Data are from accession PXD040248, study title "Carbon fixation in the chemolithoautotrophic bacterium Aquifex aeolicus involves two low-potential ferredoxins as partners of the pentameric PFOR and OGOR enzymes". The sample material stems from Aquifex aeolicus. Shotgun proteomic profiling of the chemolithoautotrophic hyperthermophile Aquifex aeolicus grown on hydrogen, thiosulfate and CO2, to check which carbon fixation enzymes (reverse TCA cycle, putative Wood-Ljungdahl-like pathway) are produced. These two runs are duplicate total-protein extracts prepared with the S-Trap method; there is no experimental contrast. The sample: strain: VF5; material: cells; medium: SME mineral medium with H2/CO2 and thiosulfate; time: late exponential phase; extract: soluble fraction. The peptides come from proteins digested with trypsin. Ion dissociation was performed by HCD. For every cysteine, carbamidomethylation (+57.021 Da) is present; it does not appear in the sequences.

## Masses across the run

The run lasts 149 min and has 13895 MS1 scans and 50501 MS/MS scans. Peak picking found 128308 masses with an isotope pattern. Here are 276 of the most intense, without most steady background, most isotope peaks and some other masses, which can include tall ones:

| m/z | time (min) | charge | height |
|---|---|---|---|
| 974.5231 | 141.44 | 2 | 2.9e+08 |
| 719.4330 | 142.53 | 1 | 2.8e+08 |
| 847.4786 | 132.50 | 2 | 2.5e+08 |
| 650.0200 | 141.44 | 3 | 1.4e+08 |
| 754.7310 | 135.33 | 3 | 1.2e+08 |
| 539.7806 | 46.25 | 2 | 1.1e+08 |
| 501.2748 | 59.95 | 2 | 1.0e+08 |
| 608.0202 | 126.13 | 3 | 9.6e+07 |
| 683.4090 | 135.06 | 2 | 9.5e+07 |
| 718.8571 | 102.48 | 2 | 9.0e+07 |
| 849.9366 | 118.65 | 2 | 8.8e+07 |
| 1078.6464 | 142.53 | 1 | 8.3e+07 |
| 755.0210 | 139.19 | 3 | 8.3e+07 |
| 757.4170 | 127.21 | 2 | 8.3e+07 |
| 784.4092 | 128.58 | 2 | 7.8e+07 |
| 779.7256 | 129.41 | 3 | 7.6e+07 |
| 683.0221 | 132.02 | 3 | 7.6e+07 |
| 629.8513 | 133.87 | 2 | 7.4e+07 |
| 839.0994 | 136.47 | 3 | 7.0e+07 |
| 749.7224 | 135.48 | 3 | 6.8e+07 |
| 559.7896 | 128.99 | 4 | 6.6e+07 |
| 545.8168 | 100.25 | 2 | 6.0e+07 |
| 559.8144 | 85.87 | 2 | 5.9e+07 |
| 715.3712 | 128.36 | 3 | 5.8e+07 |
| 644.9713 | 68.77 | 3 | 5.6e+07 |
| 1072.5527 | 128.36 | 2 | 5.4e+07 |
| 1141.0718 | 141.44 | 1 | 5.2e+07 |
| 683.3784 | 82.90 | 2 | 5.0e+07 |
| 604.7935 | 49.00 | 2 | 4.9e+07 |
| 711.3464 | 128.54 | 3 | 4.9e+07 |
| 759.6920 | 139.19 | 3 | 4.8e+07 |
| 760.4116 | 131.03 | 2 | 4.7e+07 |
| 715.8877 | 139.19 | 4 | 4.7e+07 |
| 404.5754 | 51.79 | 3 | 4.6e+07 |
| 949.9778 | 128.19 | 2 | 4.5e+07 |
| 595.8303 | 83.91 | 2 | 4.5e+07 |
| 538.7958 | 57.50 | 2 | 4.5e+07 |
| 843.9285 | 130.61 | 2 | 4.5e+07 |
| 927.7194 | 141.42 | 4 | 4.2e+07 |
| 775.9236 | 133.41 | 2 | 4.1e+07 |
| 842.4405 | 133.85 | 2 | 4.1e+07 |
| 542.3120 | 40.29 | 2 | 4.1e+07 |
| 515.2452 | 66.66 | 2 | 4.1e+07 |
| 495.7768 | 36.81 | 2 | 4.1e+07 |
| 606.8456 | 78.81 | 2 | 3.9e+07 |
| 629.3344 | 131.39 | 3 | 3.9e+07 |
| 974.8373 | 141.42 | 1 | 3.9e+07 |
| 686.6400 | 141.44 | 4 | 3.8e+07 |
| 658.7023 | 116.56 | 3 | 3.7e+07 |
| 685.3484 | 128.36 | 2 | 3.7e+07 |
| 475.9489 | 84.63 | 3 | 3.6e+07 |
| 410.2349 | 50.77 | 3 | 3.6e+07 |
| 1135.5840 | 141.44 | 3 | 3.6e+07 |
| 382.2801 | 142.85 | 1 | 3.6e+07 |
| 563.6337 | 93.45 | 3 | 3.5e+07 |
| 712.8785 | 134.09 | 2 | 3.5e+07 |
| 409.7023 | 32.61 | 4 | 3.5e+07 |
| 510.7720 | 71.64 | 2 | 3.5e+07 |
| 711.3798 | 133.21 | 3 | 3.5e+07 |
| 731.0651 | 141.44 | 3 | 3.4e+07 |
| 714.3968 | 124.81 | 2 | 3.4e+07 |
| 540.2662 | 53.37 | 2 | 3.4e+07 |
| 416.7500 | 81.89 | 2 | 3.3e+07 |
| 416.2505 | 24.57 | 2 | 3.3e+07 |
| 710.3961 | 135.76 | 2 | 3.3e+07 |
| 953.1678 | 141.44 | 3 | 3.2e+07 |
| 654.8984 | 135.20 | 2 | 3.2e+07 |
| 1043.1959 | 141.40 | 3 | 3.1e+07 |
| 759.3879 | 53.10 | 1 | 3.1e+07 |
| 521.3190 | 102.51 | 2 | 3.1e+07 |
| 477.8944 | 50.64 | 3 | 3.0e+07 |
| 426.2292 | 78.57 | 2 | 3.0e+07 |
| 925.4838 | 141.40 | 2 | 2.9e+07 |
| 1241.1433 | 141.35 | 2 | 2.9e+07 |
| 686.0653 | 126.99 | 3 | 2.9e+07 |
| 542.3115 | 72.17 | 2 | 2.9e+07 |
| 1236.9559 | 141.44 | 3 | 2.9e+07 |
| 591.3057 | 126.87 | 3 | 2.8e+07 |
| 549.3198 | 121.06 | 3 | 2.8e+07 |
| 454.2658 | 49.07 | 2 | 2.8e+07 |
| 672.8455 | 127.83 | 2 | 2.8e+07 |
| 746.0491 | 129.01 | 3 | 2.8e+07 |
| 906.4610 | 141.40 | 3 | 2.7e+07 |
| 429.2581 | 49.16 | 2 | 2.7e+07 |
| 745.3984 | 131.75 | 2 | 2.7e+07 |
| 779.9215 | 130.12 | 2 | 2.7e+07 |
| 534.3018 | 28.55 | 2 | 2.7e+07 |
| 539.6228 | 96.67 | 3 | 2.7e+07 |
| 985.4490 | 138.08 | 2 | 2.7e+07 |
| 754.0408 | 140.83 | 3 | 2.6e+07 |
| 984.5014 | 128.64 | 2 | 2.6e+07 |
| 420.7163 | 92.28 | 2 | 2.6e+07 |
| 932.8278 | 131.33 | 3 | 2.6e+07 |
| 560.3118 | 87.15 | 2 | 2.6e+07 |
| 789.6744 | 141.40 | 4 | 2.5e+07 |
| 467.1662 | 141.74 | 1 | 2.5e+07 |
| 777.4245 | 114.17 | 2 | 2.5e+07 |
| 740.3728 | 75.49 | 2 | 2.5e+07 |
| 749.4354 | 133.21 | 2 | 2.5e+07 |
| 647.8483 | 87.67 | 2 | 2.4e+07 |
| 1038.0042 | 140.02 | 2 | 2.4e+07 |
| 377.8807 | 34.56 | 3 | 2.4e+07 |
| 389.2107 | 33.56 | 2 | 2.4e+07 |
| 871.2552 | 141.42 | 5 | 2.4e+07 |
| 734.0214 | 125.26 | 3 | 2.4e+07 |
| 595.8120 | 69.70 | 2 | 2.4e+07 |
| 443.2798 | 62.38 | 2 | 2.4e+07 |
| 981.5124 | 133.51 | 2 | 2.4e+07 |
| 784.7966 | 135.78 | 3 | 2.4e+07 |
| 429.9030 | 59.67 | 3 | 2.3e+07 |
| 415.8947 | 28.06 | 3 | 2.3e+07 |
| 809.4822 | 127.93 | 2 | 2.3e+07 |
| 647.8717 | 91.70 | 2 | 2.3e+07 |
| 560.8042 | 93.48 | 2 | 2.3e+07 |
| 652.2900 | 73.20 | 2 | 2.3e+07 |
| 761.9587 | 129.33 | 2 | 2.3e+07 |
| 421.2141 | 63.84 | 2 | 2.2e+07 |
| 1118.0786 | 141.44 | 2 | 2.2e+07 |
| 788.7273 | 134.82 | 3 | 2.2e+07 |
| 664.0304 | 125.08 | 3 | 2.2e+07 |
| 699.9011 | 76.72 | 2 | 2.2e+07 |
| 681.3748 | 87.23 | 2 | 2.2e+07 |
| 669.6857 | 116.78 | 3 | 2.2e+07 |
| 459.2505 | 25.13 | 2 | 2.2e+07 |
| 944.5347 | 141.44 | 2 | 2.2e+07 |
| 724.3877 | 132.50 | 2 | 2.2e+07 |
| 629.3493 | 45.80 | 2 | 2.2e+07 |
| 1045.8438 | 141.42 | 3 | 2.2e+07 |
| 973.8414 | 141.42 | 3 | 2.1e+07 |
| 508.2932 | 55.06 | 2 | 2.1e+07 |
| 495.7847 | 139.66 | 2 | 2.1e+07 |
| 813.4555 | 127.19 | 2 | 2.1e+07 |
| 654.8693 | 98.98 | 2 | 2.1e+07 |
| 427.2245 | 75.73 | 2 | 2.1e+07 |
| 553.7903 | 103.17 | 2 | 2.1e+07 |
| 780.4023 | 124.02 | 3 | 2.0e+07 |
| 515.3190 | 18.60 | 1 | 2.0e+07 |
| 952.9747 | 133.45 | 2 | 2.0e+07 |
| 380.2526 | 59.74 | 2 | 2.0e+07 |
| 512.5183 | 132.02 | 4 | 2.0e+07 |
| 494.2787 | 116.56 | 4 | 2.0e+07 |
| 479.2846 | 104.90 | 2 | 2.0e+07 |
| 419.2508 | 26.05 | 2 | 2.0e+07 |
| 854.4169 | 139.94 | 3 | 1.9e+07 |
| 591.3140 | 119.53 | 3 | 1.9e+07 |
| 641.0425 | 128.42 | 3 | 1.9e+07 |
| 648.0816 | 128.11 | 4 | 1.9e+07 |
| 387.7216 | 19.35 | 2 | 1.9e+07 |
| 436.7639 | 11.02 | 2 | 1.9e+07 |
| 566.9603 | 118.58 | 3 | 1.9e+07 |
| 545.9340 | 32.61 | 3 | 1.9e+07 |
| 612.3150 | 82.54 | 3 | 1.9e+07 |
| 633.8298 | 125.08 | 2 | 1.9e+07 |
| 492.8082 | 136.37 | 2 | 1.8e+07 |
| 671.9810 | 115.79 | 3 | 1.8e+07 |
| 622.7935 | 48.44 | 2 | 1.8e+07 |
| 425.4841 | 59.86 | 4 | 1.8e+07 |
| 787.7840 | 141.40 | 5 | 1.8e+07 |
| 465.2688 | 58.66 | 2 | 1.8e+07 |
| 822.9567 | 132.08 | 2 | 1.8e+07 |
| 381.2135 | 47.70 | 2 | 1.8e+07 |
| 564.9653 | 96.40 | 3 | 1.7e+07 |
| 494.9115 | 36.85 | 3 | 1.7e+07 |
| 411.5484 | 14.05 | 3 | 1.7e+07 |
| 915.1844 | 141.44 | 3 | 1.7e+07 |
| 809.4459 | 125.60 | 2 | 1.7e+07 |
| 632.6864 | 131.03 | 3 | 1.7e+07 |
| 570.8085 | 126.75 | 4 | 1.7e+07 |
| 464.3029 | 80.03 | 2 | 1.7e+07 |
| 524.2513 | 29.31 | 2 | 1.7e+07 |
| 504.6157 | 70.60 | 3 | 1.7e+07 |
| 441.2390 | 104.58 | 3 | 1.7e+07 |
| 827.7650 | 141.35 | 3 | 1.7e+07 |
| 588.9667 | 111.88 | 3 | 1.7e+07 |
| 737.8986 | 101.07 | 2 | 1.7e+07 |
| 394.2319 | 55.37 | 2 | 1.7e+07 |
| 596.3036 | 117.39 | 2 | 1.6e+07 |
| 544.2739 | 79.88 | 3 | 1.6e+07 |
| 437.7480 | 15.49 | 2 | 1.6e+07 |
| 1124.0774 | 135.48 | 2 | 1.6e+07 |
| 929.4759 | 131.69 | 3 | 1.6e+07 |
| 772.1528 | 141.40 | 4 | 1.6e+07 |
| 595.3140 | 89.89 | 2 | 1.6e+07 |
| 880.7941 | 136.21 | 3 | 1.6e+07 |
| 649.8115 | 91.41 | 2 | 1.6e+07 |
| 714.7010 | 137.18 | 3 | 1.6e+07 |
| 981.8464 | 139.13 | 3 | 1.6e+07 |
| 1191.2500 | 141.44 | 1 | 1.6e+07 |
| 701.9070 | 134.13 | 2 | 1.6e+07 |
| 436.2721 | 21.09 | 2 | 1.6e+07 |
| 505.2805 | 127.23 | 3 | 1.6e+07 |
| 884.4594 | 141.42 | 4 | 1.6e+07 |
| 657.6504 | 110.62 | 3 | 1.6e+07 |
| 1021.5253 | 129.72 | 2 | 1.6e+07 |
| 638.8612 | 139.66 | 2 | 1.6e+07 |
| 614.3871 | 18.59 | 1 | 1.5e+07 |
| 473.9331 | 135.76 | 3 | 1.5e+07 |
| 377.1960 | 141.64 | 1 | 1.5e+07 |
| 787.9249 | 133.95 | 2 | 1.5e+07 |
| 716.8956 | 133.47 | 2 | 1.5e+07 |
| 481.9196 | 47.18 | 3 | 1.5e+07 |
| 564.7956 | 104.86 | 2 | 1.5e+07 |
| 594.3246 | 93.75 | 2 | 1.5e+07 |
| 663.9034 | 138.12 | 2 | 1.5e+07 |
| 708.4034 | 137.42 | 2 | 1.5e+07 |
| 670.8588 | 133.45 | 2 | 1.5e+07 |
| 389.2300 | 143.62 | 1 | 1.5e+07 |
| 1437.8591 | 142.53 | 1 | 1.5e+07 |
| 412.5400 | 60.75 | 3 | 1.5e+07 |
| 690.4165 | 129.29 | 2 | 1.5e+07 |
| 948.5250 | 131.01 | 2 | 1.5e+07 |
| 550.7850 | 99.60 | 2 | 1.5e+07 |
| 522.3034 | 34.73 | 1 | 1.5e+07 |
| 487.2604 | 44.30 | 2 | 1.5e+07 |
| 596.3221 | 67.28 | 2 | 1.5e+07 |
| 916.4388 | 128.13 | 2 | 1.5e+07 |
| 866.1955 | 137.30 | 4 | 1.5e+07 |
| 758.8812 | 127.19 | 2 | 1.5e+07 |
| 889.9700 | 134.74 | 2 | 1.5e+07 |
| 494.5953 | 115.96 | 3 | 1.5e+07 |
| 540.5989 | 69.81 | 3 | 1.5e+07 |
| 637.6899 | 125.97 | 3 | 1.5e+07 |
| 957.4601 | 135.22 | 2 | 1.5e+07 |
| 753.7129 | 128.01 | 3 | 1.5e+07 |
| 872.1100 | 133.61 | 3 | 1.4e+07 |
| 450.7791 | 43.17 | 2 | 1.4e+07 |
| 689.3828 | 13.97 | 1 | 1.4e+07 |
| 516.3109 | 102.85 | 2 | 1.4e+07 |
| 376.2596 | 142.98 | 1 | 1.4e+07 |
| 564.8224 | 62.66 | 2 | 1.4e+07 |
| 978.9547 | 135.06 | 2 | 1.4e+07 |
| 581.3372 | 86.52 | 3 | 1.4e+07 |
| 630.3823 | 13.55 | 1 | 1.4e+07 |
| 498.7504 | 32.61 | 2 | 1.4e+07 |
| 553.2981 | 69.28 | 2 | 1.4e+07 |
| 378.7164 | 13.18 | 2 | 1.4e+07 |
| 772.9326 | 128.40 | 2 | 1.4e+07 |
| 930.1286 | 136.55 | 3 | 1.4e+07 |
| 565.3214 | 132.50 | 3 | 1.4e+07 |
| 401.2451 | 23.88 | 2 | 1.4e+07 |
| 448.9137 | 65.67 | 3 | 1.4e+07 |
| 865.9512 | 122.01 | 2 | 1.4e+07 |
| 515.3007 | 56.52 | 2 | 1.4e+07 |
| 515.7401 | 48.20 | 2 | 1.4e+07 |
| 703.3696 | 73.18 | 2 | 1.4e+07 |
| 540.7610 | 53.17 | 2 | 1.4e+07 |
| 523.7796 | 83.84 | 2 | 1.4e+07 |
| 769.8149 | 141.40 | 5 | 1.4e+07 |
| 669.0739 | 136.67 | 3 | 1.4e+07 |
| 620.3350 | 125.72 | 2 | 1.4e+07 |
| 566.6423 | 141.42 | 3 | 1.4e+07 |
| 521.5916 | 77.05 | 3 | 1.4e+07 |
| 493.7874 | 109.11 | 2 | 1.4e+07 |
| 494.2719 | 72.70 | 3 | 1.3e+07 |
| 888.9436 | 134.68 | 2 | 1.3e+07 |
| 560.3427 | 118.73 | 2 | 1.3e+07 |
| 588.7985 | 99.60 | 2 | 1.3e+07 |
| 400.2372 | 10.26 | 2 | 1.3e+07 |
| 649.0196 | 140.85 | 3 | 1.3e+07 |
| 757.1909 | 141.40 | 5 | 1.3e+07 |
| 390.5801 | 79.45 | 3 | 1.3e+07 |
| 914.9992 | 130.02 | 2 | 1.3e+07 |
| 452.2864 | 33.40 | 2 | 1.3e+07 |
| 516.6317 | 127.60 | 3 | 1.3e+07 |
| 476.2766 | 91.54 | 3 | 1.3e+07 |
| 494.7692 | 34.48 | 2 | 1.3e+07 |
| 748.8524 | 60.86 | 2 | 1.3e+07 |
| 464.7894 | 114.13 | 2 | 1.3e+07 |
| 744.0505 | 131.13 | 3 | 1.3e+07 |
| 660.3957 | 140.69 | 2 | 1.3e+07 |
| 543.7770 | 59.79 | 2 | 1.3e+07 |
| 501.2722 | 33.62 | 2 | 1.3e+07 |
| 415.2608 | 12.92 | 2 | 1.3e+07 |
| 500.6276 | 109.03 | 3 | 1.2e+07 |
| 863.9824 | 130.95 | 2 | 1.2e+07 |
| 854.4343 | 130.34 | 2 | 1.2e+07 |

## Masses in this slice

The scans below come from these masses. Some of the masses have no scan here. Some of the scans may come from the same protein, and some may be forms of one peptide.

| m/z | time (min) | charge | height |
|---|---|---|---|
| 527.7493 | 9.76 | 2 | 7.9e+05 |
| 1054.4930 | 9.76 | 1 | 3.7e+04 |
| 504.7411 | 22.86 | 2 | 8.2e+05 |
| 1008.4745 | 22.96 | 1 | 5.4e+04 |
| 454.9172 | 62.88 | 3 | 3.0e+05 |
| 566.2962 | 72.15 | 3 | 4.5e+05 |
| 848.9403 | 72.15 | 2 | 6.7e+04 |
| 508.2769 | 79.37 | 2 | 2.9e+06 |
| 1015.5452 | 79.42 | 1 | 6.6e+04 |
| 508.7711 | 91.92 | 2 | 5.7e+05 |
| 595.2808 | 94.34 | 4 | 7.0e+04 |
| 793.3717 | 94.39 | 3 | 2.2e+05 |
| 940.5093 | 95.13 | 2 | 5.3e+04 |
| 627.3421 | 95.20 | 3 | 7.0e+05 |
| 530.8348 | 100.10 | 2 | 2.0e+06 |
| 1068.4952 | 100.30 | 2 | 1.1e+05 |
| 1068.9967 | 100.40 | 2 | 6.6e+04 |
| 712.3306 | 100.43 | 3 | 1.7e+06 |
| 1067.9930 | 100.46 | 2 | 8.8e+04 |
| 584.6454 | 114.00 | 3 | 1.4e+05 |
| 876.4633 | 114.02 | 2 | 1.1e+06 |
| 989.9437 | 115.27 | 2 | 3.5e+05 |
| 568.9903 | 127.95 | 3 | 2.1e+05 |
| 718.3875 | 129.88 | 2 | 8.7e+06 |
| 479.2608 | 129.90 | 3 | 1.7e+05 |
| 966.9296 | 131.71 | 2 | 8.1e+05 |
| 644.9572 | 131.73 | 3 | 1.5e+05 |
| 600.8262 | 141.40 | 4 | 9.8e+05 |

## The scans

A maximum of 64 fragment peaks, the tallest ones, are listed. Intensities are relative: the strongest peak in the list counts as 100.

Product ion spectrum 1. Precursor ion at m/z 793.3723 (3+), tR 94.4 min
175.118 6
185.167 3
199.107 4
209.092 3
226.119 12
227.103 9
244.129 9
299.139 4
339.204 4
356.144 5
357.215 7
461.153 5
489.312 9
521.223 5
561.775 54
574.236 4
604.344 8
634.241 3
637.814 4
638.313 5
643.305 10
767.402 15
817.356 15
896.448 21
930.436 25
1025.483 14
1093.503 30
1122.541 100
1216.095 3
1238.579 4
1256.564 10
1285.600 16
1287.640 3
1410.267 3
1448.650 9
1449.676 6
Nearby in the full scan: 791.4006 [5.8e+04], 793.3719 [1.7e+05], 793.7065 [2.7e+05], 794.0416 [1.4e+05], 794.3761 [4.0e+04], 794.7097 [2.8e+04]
Peptide: DKISEEDIYYPEEYDSVKR - 99%
Source protein: Uncharacterized protein (aq_374, O66697)
Fragment matches:
- y1, 175.118
- b2-18, 226.119
- b2-17, 227.103
- b2, 244.129
- b3-18, 339.204
- internal PEE, 356.144
- b3, 357.215
- internal SEED, 461.153
- y4, 489.312
- internal EDIY, 521.223
- y9^2+, 561.775
- y5, 604.344
- y10^2+, 643.305
- y6, 767.402
- b7, 817.356
- y7, 896.448
- b8, 930.436
- y8, 1025.483
- b9, 1093.503
- y9, 1122.541
- b10, 1256.564
- y10, 1285.600
- y11, 1448.650

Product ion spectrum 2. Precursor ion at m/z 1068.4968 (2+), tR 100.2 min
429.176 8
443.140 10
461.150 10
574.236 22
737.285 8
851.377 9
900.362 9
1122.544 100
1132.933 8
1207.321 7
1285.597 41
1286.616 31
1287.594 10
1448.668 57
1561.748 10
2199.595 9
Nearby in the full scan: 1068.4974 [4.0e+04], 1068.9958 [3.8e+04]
Peptide: ISEEDIYYPEEYDSVKR via the M+1 peak - 90%
Source protein: Uncharacterized protein (aq_374, O66697)
Fragment matches:
- internal SEED, 461.150
- b5, 574.236
- y9, 1122.544
- y10, 1285.597
- y11, 1448.668
- y12, 1561.748

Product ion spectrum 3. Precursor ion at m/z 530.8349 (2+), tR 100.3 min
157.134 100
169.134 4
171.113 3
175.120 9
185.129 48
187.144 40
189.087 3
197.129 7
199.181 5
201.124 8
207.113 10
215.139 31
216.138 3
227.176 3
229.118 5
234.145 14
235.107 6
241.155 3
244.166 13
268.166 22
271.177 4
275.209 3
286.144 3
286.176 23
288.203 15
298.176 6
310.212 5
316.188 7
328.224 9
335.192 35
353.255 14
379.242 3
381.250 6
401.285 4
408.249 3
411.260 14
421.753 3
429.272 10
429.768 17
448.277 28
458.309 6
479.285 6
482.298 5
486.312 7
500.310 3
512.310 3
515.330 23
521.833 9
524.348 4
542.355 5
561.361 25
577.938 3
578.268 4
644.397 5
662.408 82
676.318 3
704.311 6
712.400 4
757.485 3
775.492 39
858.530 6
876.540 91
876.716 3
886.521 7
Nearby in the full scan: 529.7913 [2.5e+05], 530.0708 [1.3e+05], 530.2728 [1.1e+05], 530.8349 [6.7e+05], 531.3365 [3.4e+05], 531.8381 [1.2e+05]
Peptide: ALTLTIITSK - 99%
Source protein: Uncharacterized protein (aq_374, O66697)
Fragment matches:
- a2, 157.134
- b2, 185.129
- internal LT-28, 187.144
- internal TS, 189.087
- internal LT-18, 197.129
- internal II-28, 199.181
- internal LT, 215.139
- internal II, 227.176
- y2, 234.145
- b3-18, 268.166
- b3, 286.176
- internal TLT-18, 298.176
- internal LTL-18, 310.212
- internal TLT, 316.188
- internal LTL, 328.224
- y3, 335.192
- y7-18^2+, 379.242
- b4-18, 381.250
- internal LTLT, 429.272
- y8-18^2+, 429.768
- y4, 448.277
- b5-18, 482.298
- y9-18^2+, 486.312
- b5, 500.310
- precursor-18^2+, 521.833
- y5, 561.361
- y6-18, 644.397
- y6, 662.408
- y7-18, 757.485
- y7, 775.492
- y8-18, 858.530
- y8, 876.540

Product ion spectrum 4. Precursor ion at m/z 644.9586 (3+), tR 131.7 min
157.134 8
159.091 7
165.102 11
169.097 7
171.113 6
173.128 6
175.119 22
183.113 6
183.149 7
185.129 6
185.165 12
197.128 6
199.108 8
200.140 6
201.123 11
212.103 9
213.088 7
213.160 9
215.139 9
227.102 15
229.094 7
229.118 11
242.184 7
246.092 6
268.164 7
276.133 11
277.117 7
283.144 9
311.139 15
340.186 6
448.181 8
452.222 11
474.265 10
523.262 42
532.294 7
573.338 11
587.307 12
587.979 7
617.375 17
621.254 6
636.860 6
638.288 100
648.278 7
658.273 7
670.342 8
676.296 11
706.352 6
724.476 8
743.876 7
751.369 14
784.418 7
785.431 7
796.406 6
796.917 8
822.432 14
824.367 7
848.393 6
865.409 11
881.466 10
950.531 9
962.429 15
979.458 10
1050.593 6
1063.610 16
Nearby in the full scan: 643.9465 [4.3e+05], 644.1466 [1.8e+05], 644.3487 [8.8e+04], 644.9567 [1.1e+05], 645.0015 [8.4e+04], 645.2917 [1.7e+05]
Peptide: FQGDLDFMNNIDAYNR - 99%
Source protein: Uncharacterized protein (aq_374, O66697)
Fragment matches:
- y1, 175.119
- internal DL-28, 201.123
- internal NN, 229.094
- internal DL, 229.118
- internal MN, 246.092
- b2, 276.133
- y5-17^2+, 311.139
- b4, 448.181
- y3, 452.222
- y4, 523.262
- y5-17, 621.254
- y5, 638.288
- b6-18, 658.273
- b6, 676.296
- y6, 751.369
- y7-17, 848.393
- y7, 865.409
- y8-17, 962.429
- y8, 979.458

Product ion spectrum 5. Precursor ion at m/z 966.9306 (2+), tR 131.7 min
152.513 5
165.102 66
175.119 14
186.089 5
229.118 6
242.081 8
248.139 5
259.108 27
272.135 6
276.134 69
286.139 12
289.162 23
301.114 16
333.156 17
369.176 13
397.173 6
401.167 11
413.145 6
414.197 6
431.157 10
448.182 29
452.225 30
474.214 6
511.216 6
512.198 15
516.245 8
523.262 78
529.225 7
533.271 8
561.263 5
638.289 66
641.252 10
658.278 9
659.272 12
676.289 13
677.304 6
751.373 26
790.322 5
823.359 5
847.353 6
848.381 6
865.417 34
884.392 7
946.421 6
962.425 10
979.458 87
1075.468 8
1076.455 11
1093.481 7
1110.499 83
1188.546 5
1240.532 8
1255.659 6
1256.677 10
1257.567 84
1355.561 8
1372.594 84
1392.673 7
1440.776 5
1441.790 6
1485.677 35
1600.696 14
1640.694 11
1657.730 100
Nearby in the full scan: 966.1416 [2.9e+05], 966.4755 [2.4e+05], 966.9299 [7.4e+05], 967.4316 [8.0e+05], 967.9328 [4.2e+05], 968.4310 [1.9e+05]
The same neutral mass as scan 4, in a different charge state and at about the same time. The peaks in common include that scan's b6, y1, y3, y4, y5, y6, y7 and y8.
Peptide: FQGDLDFMNNIDAYNR - 99%
Source protein: Uncharacterized protein (aq_374, O66697)
Fragment matches:
- y1, 175.119
- internal QG, 186.089
- internal DL, 229.118
- a2, 248.139
- b2-17, 259.108
- y2-17, 272.135
- b2, 276.134
- internal GDL, 286.139
- y2, 289.162
- internal QGD, 301.114
- b3, 333.156
- internal GDLD, 401.167
- internal QGDL, 414.197
- b4-17, 431.157
- b4, 448.182
- y3, 452.225
- y4, 523.262
- a5, 533.271
- b5, 561.263
- y5, 638.289
- b6-18, 658.278
- b6-17, 659.272
- b6, 676.289
- y6, 751.373
- b7, 823.359
- y7-17, 848.381
- y7, 865.417
- y15-18^2+, 884.392
- y8-17, 962.425
- y8, 979.458
- y9-17, 1093.481
- y9, 1110.499
- y10-17, 1240.532
- y10, 1257.567
- y11-17, 1355.561
- y11, 1372.594
- y12, 1485.677
- y13, 1600.696
- y14-17, 1640.694
- y14, 1657.730

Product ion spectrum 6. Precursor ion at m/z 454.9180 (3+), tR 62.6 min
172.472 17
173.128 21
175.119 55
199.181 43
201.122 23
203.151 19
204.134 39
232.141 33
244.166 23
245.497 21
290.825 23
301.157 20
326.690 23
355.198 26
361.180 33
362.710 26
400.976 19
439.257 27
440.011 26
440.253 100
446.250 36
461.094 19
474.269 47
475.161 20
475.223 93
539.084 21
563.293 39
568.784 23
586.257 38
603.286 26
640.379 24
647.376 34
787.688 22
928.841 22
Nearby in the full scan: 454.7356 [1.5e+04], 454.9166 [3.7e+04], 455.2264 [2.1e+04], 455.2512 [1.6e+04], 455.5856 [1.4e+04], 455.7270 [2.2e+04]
Peptide: LIKEYIQNEGR - 99%
Source protein: Uncharacterized protein (aq_374, O66697)
Fragment matches:
- y1, 175.119
- a2, 199.181
- y2, 232.141
- y3, 361.180
- y4, 475.223
- y9^2+, 568.784
- y5-17, 586.257
- y5, 603.286
- b5, 647.376

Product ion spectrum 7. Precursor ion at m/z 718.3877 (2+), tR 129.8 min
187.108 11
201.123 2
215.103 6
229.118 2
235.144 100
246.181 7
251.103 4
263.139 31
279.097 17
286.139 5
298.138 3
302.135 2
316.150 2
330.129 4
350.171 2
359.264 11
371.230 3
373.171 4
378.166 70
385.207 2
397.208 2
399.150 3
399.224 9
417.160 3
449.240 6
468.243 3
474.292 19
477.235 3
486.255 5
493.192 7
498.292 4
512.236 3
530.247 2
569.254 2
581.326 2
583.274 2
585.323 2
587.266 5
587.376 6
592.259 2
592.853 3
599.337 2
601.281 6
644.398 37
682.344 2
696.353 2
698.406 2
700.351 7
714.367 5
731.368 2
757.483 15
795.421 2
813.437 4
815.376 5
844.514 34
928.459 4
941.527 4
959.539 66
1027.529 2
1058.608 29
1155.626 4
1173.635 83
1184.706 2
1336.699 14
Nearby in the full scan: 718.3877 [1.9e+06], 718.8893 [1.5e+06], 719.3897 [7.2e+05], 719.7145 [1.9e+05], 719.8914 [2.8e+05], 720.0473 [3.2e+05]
Peptide: VYDVDSLGIDLVK - 99%
Source protein: Uncharacterized protein (aq_374, O66697)
Fragment matches:
- internal DV-28, 187.108
- internal SL, 201.123
- internal DV, 215.103
- internal ID, 229.118
- a2, 235.144
- y2, 246.181
- internal YD-28, 251.103
- b2, 263.139
- internal YD, 279.097
- internal GID, 286.139
- internal DSL-18, 298.138
- internal VDS, 302.135
- internal DSL, 316.150
- internal DVD, 330.129
- a3, 350.171
- y3, 359.264
- internal SLGI, 371.230
- internal DSLG, 373.171
- b3, 378.166
- internal LGID, 399.224
- internal DVDS, 417.160
- a4, 449.240
- y4, 474.292
- b4, 477.235
- internal YDVD, 493.192
- y5, 587.376
- b5, 592.259
- y6, 644.398
- y7, 757.483
- y8, 844.514
- y9-18, 941.527
- y9, 959.539
- y10, 1058.608
- y11-18, 1155.626
- y11, 1173.635
- y12, 1336.699

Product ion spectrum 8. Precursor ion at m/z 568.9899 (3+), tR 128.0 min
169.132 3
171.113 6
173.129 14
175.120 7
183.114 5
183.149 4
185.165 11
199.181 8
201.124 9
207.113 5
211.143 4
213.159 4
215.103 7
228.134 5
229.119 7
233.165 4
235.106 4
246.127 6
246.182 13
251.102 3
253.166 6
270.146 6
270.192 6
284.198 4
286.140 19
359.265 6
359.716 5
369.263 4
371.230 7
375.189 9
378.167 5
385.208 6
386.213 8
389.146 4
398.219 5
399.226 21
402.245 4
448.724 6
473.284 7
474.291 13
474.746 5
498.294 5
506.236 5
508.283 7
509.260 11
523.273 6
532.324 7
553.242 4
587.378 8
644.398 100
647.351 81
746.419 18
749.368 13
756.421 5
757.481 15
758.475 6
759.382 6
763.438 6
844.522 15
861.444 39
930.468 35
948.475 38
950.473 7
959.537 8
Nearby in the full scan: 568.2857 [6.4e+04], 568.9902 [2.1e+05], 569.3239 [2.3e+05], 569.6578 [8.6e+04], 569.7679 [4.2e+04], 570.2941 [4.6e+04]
Against scan 7, this peptide measures about 269.19 Da heavier. The peaks in common include that scan's y2, y3, y4, y5, y6, y7, y8 and y9. Shifted by that mass: that scan's b2 to 532.324 (b4 here), b3 to 647.351 (b5 here), b4 to 746.419 (b6 here), b5 to 861.444 (b7 here).
Peptide: IRVYDVDSLGIDLVK - 99%
Source protein: Uncharacterized protein (aq_374, O66697)
Fragment matches:
- internal LG, 171.113
- internal SL-28, 173.129
- internal SL-18, 183.114
- internal LV-28, 185.165
- internal SL, 201.124
- internal LV, 213.159
- internal DV, 215.103
- internal ID, 229.119
- y2, 246.182
- b2-17, 253.166
- b2, 270.192
- internal LGI, 284.198
- internal GID, 286.140
- y3, 359.265
- b3, 369.263
- internal SLGI, 371.230
- internal VYD, 378.167
- internal LGID, 399.226
- y4, 474.291
- b8^2+, 474.746
- b4, 532.324
- y5, 587.378
- y6, 644.398
- b5, 647.351
- b6, 746.419
- y7, 757.481
- y8, 844.522
- b7, 861.444
- b8-18, 930.468
- b8, 948.475
- y9, 959.537

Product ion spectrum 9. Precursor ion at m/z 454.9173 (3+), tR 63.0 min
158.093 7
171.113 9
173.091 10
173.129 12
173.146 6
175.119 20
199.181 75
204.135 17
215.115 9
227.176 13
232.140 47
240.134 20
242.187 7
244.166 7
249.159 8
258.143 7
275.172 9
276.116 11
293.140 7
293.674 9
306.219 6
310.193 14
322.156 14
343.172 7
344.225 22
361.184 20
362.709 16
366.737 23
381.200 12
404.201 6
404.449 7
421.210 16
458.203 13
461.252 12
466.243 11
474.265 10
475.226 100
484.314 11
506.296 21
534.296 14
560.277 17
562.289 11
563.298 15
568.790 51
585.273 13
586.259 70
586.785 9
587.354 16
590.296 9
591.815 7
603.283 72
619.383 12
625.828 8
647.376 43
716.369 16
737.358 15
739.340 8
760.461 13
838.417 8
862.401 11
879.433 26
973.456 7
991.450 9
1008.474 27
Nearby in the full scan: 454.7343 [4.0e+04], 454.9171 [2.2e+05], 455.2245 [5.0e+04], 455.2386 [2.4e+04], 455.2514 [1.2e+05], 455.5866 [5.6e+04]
The same precursor as scan 6 and at about the same time. Shared peaks include that scan's b5, y1, y2, y3, y4, y5 and y9^2+.
Peptide: LIKEYIQNEGR - 99%
Source protein: Uncharacterized protein (aq_374, O66697)
Fragment matches:
- y1-17, 158.093
- y1, 175.119
- a2, 199.181
- y2-17, 215.115
- b2, 227.176
- y2, 232.140
- internal KE-18, 240.134
- internal IK, 242.187
- internal KE, 258.143
- y5-18^2+, 293.140
- y3-18, 343.172
- y3, 361.184
- internal KEY, 421.210
- y4-17, 458.203
- y4, 475.226
- b4, 484.314
- internal IKEY, 534.296
- y9-17^2+, 560.277
- y9^2+, 568.790
- y5-18, 585.273
- y5-17, 586.259
- y5, 603.283
- a5, 619.383
- b5, 647.376
- y6, 716.369
- b6, 760.461
- y7-17, 862.401
- y7, 879.433
- y8-17, 991.450
- y8, 1008.474

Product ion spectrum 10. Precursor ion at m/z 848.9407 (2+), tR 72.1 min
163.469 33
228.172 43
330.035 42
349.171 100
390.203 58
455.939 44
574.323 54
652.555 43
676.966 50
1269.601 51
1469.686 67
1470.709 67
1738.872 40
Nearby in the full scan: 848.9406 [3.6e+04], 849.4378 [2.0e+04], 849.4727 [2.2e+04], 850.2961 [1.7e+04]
Peptide: KVSLGDGSQITYVSDK - 60%
Source protein: Uncharacterized protein (aq_374, O66697), if the peptide is right
Fragment matches:
- b2, 228.172
- y3, 349.171
- y12, 1269.601
- y14, 1469.686

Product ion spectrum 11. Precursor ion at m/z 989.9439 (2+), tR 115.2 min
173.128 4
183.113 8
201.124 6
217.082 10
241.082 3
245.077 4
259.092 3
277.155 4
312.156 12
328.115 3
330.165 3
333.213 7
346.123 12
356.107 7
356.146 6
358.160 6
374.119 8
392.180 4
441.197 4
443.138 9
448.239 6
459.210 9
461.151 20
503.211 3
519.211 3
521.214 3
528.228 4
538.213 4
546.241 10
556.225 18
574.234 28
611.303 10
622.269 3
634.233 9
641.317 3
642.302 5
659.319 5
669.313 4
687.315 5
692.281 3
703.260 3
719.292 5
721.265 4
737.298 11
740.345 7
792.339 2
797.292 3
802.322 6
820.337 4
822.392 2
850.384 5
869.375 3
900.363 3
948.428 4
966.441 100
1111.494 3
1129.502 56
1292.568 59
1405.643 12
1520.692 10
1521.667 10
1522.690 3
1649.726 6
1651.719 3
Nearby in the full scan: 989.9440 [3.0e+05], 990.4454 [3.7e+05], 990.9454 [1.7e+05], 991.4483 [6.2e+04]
Peptide: ISEEDIYYPEEYDSVK - 99%
Source protein: Uncharacterized protein (aq_374, O66697)
Fragment matches:
- a2, 173.128
- b2-18, 183.113
- b2, 201.124
- internal SE, 217.082
- internal EE-18, 241.082
- internal ED, 245.077
- internal EE, 259.092
- internal IY, 277.155
- b3-18, 312.156
- internal SEE-18, 328.115
- b3, 330.165
- y3, 333.213
- internal SEE, 346.123
- internal EED-18, 356.107
- internal PEE, 356.146
- internal EDI, 358.160
- internal EED, 374.119
- internal DIY, 392.180
- b4-18, 441.197
- y4, 448.239
- b4, 459.210
- internal SEED, 461.151
- internal YPEE, 519.211
- a5, 546.241
- b5-18, 556.225
- b5, 574.234
- y5, 611.303
- internal PEEYD, 634.233
- a6, 659.319
- b6-18, 669.313
- b6, 687.315
- internal PEEYDS, 721.265
- y6, 740.345
- a7, 822.392
- b7, 850.384
- y8-18, 948.428
- y8, 966.441
- y9-18, 1111.494
- y9, 1129.502
- y10, 1292.568
- y11, 1405.643
- y12, 1520.692
- y13, 1649.726

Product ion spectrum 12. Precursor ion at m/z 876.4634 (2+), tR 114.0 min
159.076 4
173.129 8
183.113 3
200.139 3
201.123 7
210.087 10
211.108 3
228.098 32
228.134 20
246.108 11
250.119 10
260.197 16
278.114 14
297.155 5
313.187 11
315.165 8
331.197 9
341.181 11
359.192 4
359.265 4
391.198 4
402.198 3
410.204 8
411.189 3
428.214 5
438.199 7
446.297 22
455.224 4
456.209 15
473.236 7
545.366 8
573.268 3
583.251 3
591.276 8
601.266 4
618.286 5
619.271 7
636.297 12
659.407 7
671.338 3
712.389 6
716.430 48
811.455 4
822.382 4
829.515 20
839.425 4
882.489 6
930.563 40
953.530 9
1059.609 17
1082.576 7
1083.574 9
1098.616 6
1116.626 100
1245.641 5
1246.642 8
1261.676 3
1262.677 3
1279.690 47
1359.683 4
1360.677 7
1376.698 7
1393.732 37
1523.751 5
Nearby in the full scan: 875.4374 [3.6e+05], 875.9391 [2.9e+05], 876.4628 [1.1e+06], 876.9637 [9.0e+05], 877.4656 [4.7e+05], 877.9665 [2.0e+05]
Peptide: ASSLNYGETIGNVSVLK - 99%
Source protein: Uncharacterized protein (aq_374, O66697)
Fragment matches:
- b2, 159.076
- internal SL-28, 173.129
- internal SL-18, 183.113
- internal LN-28, 200.139
- internal SL, 201.123
- b3-18, 228.098
- internal LN, 228.134
- b3, 246.108
- internal NY-28, 250.119
- y2, 260.197
- internal NY, 278.114
- internal SLN-18, 297.155
- internal SLN, 315.165
- a4, 331.197
- b4-18, 341.181
- b4, 359.192
- y3, 359.265
- internal LNY, 391.198
- internal SSLN, 402.198
- y4, 446.297
- b5-18, 455.224
- b5-17, 456.209
- b5, 473.236
- y5, 545.366
- b6-18, 618.286
- b6-17, 619.271
- b6, 636.297
- y6, 659.407
- y7, 716.430
- y8, 829.515
- y9, 930.563
- y10, 1059.609
- y11-18, 1098.616
- y11, 1116.626
- y12-18, 1261.676
- y12-18 isotope, 1262.677
- y12, 1279.690
- y13-17, 1376.698
- y13, 1393.732

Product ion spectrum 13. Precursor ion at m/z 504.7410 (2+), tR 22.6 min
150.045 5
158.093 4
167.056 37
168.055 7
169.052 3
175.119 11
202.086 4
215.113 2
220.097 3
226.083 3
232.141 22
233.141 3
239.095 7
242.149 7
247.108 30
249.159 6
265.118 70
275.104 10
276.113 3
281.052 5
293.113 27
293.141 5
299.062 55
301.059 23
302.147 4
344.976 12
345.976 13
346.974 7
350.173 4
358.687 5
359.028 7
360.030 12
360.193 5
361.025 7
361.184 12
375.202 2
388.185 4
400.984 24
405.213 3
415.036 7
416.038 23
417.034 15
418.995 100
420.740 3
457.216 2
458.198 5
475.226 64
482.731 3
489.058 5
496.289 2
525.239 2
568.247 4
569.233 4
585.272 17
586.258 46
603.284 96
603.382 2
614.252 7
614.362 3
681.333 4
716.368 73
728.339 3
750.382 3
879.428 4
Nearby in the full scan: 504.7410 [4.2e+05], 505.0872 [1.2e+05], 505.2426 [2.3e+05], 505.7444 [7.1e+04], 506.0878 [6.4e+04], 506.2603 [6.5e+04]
Compared with scan 9, this peptide measures about 354.26 Da lighter. Shared peaks include scan 9's y1, y2, y3, y4, y5, y6 and y7. Moved by the same mass: that scan's b5 to 293.113 (b2 here).
Peptide: EYIQNEGR - 99%
Source protein: Uncharacterized protein (aq_374, O66697)
Fragment matches:
- y1-17, 158.093
- y1, 175.119
- y2-17, 215.113
- y2, 232.141
- internal IQ, 242.149
- a2, 265.118
- b2-18, 275.104
- b2, 293.113
- y5-18^2+, 293.141
- y5^2+, 302.147
- y6-17^2+, 350.173
- y6^2+, 358.687
- y3, 361.184
- b3-18, 388.185
- internal YIQ, 405.213
- y4-18, 457.216
- y4-17, 458.198
- y4, 475.226
- y5-18, 585.272
- y5-17, 586.258
- y5, 603.284
- y6, 716.368
- y7, 879.428

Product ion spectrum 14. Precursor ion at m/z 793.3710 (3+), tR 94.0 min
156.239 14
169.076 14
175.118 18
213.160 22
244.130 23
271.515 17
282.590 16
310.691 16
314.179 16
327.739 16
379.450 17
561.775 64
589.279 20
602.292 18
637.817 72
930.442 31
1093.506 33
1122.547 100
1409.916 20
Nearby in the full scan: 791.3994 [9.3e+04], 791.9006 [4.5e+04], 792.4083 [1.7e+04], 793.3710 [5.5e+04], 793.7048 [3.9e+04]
The same precursor as scan 1 and at about the same time. Recurring here: that scan's b2, b8, b9, y1, y9 and y9^2+.
Peptide: DKISEEDIYYPEEYDSVKR - 90%
Source protein: Uncharacterized protein (aq_374, O66697)
Fragment matches:
- y1, 175.118
- b2, 244.130
- y9^2+, 561.775
- b8, 930.442
- b9, 1093.506
- y9, 1122.547

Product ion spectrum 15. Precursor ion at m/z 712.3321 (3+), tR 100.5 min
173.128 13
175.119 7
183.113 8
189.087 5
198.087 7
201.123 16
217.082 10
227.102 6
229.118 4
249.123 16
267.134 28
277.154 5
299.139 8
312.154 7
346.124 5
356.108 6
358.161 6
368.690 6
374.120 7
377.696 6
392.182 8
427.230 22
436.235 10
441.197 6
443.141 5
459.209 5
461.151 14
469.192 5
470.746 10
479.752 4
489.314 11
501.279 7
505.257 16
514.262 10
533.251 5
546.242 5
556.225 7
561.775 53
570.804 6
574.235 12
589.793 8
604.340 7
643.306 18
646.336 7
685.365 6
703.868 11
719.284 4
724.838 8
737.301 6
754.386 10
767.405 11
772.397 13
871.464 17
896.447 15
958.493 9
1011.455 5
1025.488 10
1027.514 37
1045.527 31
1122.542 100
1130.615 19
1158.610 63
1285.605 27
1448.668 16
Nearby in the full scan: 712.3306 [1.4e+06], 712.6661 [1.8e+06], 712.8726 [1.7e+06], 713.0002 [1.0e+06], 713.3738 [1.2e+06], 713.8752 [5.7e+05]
Against scan 11, this peptide measures about 156.10 Da heavier. Shared peaks include that scan's b2, b4 and b5. Shifted by that mass: that scan's y3 to 489.314 (y4 here), y4 to 604.340 (y5 here), y5 to 767.405 (y6 here), y6 to 896.447 (y7 here), y8 to 1122.542 (y9 here).
Peptide: ISEEDIYYPEEYDSVKR - 99%
Source protein: Uncharacterized protein (aq_374, O66697)
Fragment matches:
- a2, 173.128
- y1, 175.119
- b2-18, 183.113
- internal SE-28, 189.087
- b2, 201.123
- internal SE, 217.082
- internal PE, 227.102
- internal DI, 229.118
- internal IY, 277.154
- b3-18, 312.154
- internal SEE, 346.124
- internal EED-18, 356.108
- internal EDI, 358.161
- internal EED, 374.120
- internal DIY, 392.182
- b4-18, 441.197
- b4, 459.209
- internal SEED, 461.151
- y4, 489.314
- a5, 546.242
- b5-18, 556.225
- y9^2+, 561.775
- b5, 574.235
- y5, 604.340
- y10^2+, 643.306
- y11^2+, 724.838
- y6, 767.405
- y7, 896.447
- y16^2+, 1011.455
- y8, 1025.488
- y9, 1122.542
- y10, 1285.605
- y11, 1448.668

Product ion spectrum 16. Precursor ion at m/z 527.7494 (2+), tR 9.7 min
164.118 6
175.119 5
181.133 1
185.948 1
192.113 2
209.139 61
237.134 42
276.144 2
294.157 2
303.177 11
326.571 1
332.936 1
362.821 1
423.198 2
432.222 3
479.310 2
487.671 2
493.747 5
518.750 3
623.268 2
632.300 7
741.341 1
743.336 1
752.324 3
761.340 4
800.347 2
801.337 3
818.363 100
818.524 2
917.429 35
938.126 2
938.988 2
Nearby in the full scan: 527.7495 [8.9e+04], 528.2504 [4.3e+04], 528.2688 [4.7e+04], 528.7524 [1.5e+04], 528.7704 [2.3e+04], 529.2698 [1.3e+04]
Peptide: HVGEAEEQR - 99%
Source protein: Uncharacterized protein (aq_374, O66697)
Fragment matches:
- y1, 175.119
- a2, 209.139
- b2, 237.134
- b3-18, 276.144
- b3, 294.157
- y2, 303.177
- b4, 423.198
- y3, 432.222
- precursor-18^2+, 518.750
- y5, 632.300
- y6-18, 743.336
- b7, 752.324
- y6, 761.340
- y7-18, 800.347
- y7-17, 801.337
- y7, 818.363
- y8, 917.429

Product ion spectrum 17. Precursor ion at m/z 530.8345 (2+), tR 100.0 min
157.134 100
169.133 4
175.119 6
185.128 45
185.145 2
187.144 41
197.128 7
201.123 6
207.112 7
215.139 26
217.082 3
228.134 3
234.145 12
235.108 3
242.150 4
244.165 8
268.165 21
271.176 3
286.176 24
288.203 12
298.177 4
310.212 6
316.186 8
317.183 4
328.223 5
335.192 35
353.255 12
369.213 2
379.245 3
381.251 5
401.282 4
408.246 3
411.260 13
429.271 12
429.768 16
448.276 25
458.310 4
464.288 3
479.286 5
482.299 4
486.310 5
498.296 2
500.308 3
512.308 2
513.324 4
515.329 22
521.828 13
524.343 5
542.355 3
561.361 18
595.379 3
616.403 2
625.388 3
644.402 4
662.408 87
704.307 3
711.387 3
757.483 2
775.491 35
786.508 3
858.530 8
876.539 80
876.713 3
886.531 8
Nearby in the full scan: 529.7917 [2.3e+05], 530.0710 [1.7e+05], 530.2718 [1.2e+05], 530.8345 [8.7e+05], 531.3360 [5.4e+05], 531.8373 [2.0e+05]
Same precursor as scan 3 and at about the same time. Recurring here: that scan's b5, y2, y3, y4, y5, y6, y7 and y8.
Peptide: ALTLTIITSK - 99%
Source protein: Uncharacterized protein (aq_374, O66697)
Fragment matches:
- a2, 157.134
- b2, 185.128
- internal LT-28, 187.144
- internal LT-18, 197.128
- internal LT, 215.139
- y2, 234.145
- b3-18, 268.165
- b3, 286.176
- internal TLT-18, 298.177
- internal LTL-18, 310.212
- internal TLT, 316.186
- y3-18, 317.183
- internal LTL, 328.223
- y3, 335.192
- y7-18^2+, 379.245
- b4-18, 381.251
- internal LTLT, 429.271
- y8-18^2+, 429.768
- y4, 448.276
- b5-18, 482.299
- y9-18^2+, 486.310
- b5, 500.308
- precursor-18^2+, 521.828
- y5, 561.361
- b6-18, 595.379
- y6-18, 644.402
- y6, 662.408
- y7-18, 757.483
- y7, 775.491
- y8-18, 858.530
- y8, 876.539

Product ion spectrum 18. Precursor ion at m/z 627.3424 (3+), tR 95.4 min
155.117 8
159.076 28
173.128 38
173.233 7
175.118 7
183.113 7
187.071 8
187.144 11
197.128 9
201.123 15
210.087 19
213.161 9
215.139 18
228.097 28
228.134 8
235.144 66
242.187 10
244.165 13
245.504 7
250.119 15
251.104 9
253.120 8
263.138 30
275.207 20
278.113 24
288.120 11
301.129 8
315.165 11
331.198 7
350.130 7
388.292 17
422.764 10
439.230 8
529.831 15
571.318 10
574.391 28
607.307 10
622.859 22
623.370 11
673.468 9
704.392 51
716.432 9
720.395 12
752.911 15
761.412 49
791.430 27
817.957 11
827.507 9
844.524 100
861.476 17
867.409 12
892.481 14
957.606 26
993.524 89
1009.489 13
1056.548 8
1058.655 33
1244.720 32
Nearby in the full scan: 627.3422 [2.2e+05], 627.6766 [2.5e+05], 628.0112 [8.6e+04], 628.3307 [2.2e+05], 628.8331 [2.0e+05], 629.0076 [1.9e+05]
Compared with scan 12, the neutral mass is about 128.09 Da heavier. Recurring here: scan 12's b2. Shifted by that mass: scan 12's y2 to 388.292 (y3 here), y4 to 574.391 (y5 here), y7 to 844.524 (y8 here), y8 to 957.606 (y9 here), y9 to 1058.655 (y10 here).
Peptide: ASSLNYGETIGNVSVLKK - 99%
Source protein: Uncharacterized protein (aq_374, O66697)
Fragment matches:
- b2, 159.076
- internal SL-28, 173.128
- internal SL-18, 183.113
- internal GE, 187.071
- internal TI-28, 187.144
- internal TI-18, 197.128
- internal SL, 201.123
- internal VL, 213.161
- internal TI, 215.139
- b3-18, 228.097
- internal LN, 228.134
- internal LK, 242.187
- internal NY-28, 250.119
- y2, 275.207
- internal NY, 278.113
- internal GET, 288.120
- internal SLN, 315.165
- y3, 388.292
- y8^2+, 422.764
- y10^2+, 529.831
- y5, 574.391
- y12^2+, 622.859
- y13^2+, 704.392
- y14^2+, 761.412
- y15^2+, 817.957
- y8, 844.524
- y16^2+, 861.476
- y9, 957.606
- y10, 1058.655
- y12, 1244.720

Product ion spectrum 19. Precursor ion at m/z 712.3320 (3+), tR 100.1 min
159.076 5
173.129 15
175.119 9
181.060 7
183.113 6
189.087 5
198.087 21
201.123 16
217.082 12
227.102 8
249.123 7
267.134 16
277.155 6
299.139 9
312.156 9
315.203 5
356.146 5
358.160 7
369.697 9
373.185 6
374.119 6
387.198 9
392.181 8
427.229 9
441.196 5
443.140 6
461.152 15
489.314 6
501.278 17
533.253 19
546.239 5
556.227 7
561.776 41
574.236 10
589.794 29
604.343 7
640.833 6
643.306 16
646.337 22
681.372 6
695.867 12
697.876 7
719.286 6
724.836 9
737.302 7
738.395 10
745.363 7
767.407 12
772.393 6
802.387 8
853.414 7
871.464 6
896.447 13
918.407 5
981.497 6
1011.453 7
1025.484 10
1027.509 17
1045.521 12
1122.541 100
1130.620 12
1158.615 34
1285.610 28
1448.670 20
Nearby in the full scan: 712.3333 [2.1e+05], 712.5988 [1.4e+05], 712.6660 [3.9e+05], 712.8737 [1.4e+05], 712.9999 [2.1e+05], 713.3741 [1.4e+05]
The same precursor as scan 15 and at about the same time. The peaks in common include scan 15's y8, y9, y9^2+, y10, y10^2+, y11, y11^2+ and y16^2+.
Peptide: ISEEDIYYPEEYDSVKR - 99%
Source protein: Uncharacterized protein (aq_374, O66697)
Fragment matches:
- a2, 173.129
- y1, 175.119
- b2-18, 183.113
- internal SE-28, 189.087
- b2, 201.123
- internal SE, 217.082
- internal PE, 227.102
- internal IY, 277.155
- b3-18, 312.156
- internal SVK, 315.203
- internal PEE, 356.146
- internal EDI, 358.160
- internal EED, 374.119
- internal DIY, 392.181
- b4-18, 441.196
- internal SEED, 461.152
- y4, 489.314
- a5, 546.239
- b5-18, 556.227
- y9^2+, 561.776
- b5, 574.236
- y5, 604.343
- y10^2+, 643.306
- y11^2+, 724.836
- y6, 767.407
- y7, 896.447
- y16^2+, 1011.453
- y8, 1025.484
- y9, 1122.541
- y10, 1285.610
- y11, 1448.670

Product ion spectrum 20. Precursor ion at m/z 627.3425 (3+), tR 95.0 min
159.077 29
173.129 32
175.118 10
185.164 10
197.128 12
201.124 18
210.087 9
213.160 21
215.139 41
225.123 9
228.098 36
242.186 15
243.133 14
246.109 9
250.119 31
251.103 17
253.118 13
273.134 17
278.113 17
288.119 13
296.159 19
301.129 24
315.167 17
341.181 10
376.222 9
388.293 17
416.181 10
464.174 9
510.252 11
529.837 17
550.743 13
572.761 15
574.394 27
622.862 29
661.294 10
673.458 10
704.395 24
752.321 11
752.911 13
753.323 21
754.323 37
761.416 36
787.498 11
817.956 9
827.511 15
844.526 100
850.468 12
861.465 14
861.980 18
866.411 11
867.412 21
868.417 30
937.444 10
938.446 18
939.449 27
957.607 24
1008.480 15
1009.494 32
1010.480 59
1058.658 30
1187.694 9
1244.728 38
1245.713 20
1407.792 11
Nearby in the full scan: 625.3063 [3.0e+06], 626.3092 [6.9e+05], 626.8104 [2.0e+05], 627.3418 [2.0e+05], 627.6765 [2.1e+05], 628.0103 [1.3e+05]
Same precursor as scan 18 and at about the same time. Shared peaks include that scan's y10, y10^2+, y12, y12^2+, y13^2+, y14^2+, y15^2+ and y16^2+.
Peptide: ASSLNYGETIGNVSVLKK - 99%
Source protein: Uncharacterized protein (aq_374, O66697)
Fragment matches:
- b2, 159.077
- internal SL-28, 173.129
- internal VL-28, 185.164
- internal TI-18, 197.128
- internal SL, 201.124
- internal VL, 213.160
- internal TI, 215.139
- b3-18, 228.098
- internal LK, 242.186
- b3, 246.109
- internal NY-28, 250.119
- internal NY, 278.113
- internal GET, 288.119
- internal SLN, 315.167
- b4-18, 341.181
- y3, 388.293
- internal NYGE, 464.174
- y10^2+, 529.837
- y5, 574.394
- y12^2+, 622.862
- y6, 673.458
- y13^2+, 704.395
- y14-17^2+, 752.911
- y14^2+, 761.416
- y7, 787.498
- y15^2+, 817.956
- y8-17, 827.511
- y8, 844.526
- y16^2+, 861.465
- y9, 957.607
- y10, 1058.658
- y11, 1187.694
- y12, 1244.728
- y13, 1407.792

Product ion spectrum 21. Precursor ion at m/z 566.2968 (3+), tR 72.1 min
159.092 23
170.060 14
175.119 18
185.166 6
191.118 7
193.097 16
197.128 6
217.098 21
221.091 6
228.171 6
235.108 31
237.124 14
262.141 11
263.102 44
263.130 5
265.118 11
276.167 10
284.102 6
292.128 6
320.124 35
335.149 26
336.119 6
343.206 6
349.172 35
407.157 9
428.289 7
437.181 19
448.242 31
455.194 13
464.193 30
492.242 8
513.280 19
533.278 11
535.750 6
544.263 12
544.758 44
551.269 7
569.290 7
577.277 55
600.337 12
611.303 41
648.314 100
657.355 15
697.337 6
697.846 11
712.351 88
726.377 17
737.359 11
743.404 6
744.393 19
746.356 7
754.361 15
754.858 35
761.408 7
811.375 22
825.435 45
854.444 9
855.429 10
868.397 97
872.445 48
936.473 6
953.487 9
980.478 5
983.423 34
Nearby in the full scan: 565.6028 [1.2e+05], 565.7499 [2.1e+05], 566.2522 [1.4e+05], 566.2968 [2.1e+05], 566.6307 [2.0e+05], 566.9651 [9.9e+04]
Peptide: KVSLGDGSQITYVSDK - 99%
Source protein: Uncharacterized protein (aq_374, O66697)
Fragment matches:
- b2, 228.171
- y2, 262.141
- y3, 349.172
- b4, 428.289
- y4, 448.242
- b6, 600.337
- y5, 611.303
- b7, 657.355
- y6, 712.351
- b8-18, 726.377
- b8, 744.393
- y7, 825.435
- b9-18, 854.444
- b9-17, 855.429
- b9, 872.445
- y8-17, 936.473
- y8, 953.487

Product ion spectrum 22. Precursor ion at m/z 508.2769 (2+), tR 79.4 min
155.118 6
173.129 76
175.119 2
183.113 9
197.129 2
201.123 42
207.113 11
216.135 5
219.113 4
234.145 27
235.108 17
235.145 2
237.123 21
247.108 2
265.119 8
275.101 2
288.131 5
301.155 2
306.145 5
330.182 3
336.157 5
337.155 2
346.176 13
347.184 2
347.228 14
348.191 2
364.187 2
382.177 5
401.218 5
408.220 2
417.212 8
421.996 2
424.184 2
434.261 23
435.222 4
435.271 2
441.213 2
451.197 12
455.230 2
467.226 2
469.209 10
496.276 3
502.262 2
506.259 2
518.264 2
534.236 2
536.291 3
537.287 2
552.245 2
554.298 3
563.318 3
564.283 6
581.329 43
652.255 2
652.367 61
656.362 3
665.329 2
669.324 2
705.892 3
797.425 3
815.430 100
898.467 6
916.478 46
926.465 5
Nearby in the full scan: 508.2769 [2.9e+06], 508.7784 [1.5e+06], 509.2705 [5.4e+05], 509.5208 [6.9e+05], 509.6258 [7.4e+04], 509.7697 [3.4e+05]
Peptide: VTYAFSISK - 99%
Source protein: Uncharacterized protein (aq_374, O66697)
Fragment matches:
- a2, 173.129
- b2-18, 183.113
- b2, 201.123
- internal YA-28, 207.113
- y2-18, 216.135
- internal AF, 219.113
- y2, 234.145
- internal YA, 235.108
- internal TY-28, 237.123
- internal TY-18, 247.108
- internal TY, 265.119
- internal AFS, 306.145
- internal FSI-18, 330.182
- internal TYA, 336.157
- b3-18, 346.176
- y3, 347.228
- internal FSI, 348.191
- b3, 364.187
- internal YAF, 382.177
- y7^2+, 408.220
- b4-18, 417.212
- y4, 434.261
- b4, 435.222
- internal YAFS, 469.209
- y5-18, 563.318
- b5-18, 564.283
- y5, 581.329
- y6, 652.367
- b6, 669.324
- y7-18, 797.425
- y7, 815.430
- y8-18, 898.467
- y8, 916.478

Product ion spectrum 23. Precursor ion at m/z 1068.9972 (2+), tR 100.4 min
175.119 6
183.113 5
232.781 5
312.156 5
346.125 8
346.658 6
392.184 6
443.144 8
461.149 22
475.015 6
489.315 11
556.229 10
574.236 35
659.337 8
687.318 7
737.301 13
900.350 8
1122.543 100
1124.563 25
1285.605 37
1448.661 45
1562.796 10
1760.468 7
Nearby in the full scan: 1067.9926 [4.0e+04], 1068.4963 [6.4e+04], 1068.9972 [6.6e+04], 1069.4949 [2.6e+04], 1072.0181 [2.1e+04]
Peptide: ISEEDIYYPEEYDSVKR via the M+2 peak - 90%
Source protein: Uncharacterized protein (aq_374, O66697)
Fragment matches:
- y1, 175.119
- b2-18, 183.113
- b3-18, 312.156
- internal SEE, 346.125
- internal DIY, 392.184
- internal SEED, 461.149
- y4, 489.315
- b5-18, 556.229
- b5, 574.236
- b6, 687.318
- y9, 1122.543
- y10, 1285.605
- y11, 1448.661

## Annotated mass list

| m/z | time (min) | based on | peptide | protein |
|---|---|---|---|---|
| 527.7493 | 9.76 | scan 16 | HVGEAEEQR | Uncharacterized protein (O66697) |
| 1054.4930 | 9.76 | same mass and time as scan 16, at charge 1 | HVGEAEEQR | Uncharacterized protein (O66697) |
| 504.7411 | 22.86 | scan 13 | EYIQNEGR | Uncharacterized protein (O66697) |
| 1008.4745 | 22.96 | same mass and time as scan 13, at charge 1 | EYIQNEGR | Uncharacterized protein (O66697) |
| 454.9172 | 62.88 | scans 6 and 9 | LIKEYIQNEGR | Uncharacterized protein (O66697) |
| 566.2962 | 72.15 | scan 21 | KVSLGDGSQITYVSDK | Uncharacterized protein (O66697) |
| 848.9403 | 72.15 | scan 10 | KVSLGDGSQITYVSDK (uncertain) | Uncharacterized protein (O66697), if the peptide is right |
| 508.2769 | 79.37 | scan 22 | VTYAFSISK | Uncharacterized protein (O66697) |
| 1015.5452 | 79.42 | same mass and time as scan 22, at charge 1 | VTYAFSISK | Uncharacterized protein (O66697) |
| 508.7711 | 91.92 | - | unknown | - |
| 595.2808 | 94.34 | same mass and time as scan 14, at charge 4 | DKISEEDIYYPEEYDSVKR | Uncharacterized protein (O66697) |
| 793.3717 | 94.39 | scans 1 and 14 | DKISEEDIYYPEEYDSVKR | Uncharacterized protein (O66697) |
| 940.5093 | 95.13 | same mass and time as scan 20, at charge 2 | ASSLNYGETIGNVSVLKK | Uncharacterized protein (O66697) |
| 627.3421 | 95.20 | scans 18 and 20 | ASSLNYGETIGNVSVLKK | Uncharacterized protein (O66697) |
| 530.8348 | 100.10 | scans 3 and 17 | ALTLTIITSK | Uncharacterized protein (O66697) |
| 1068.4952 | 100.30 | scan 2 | ISEEDIYYPEEYDSVKR via the M+1 peak | Uncharacterized protein (O66697) |
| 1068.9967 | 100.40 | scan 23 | ISEEDIYYPEEYDSVKR via the M+2 peak | Uncharacterized protein (O66697) |
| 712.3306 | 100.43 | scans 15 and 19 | ISEEDIYYPEEYDSVKR | Uncharacterized protein (O66697) |
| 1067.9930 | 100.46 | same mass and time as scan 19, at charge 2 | ISEEDIYYPEEYDSVKR | Uncharacterized protein (O66697) |
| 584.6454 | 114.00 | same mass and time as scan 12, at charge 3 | ASSLNYGETIGNVSVLK | Uncharacterized protein (O66697) |
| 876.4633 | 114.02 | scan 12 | ASSLNYGETIGNVSVLK | Uncharacterized protein (O66697) |
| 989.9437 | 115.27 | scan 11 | ISEEDIYYPEEYDSVK | Uncharacterized protein (O66697) |
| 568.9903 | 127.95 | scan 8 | IRVYDVDSLGIDLVK | Uncharacterized protein (O66697) |
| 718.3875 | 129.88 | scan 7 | VYDVDSLGIDLVK | Uncharacterized protein (O66697) |
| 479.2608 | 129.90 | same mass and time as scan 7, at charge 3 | VYDVDSLGIDLVK | Uncharacterized protein (O66697) |
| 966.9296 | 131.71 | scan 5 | FQGDLDFMNNIDAYNR | Uncharacterized protein (O66697) |
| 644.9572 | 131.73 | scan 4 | FQGDLDFMNNIDAYNR | Uncharacterized protein (O66697) |
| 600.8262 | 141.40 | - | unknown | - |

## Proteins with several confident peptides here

- Scans 1, 2, 3, 4, 5, 6, 7, 8, 9, 11, 12, 13, 14, 15, 16, 17, 18, 19, 20, 21, 22 and 23: 14 peptides of Uncharacterized protein (aq_374, O66697). These scans cover residues 4-46, 68-78, 96-110, 138-156, 162-186 and 190-198 of its 357 residues. Scan 10 may belong here too.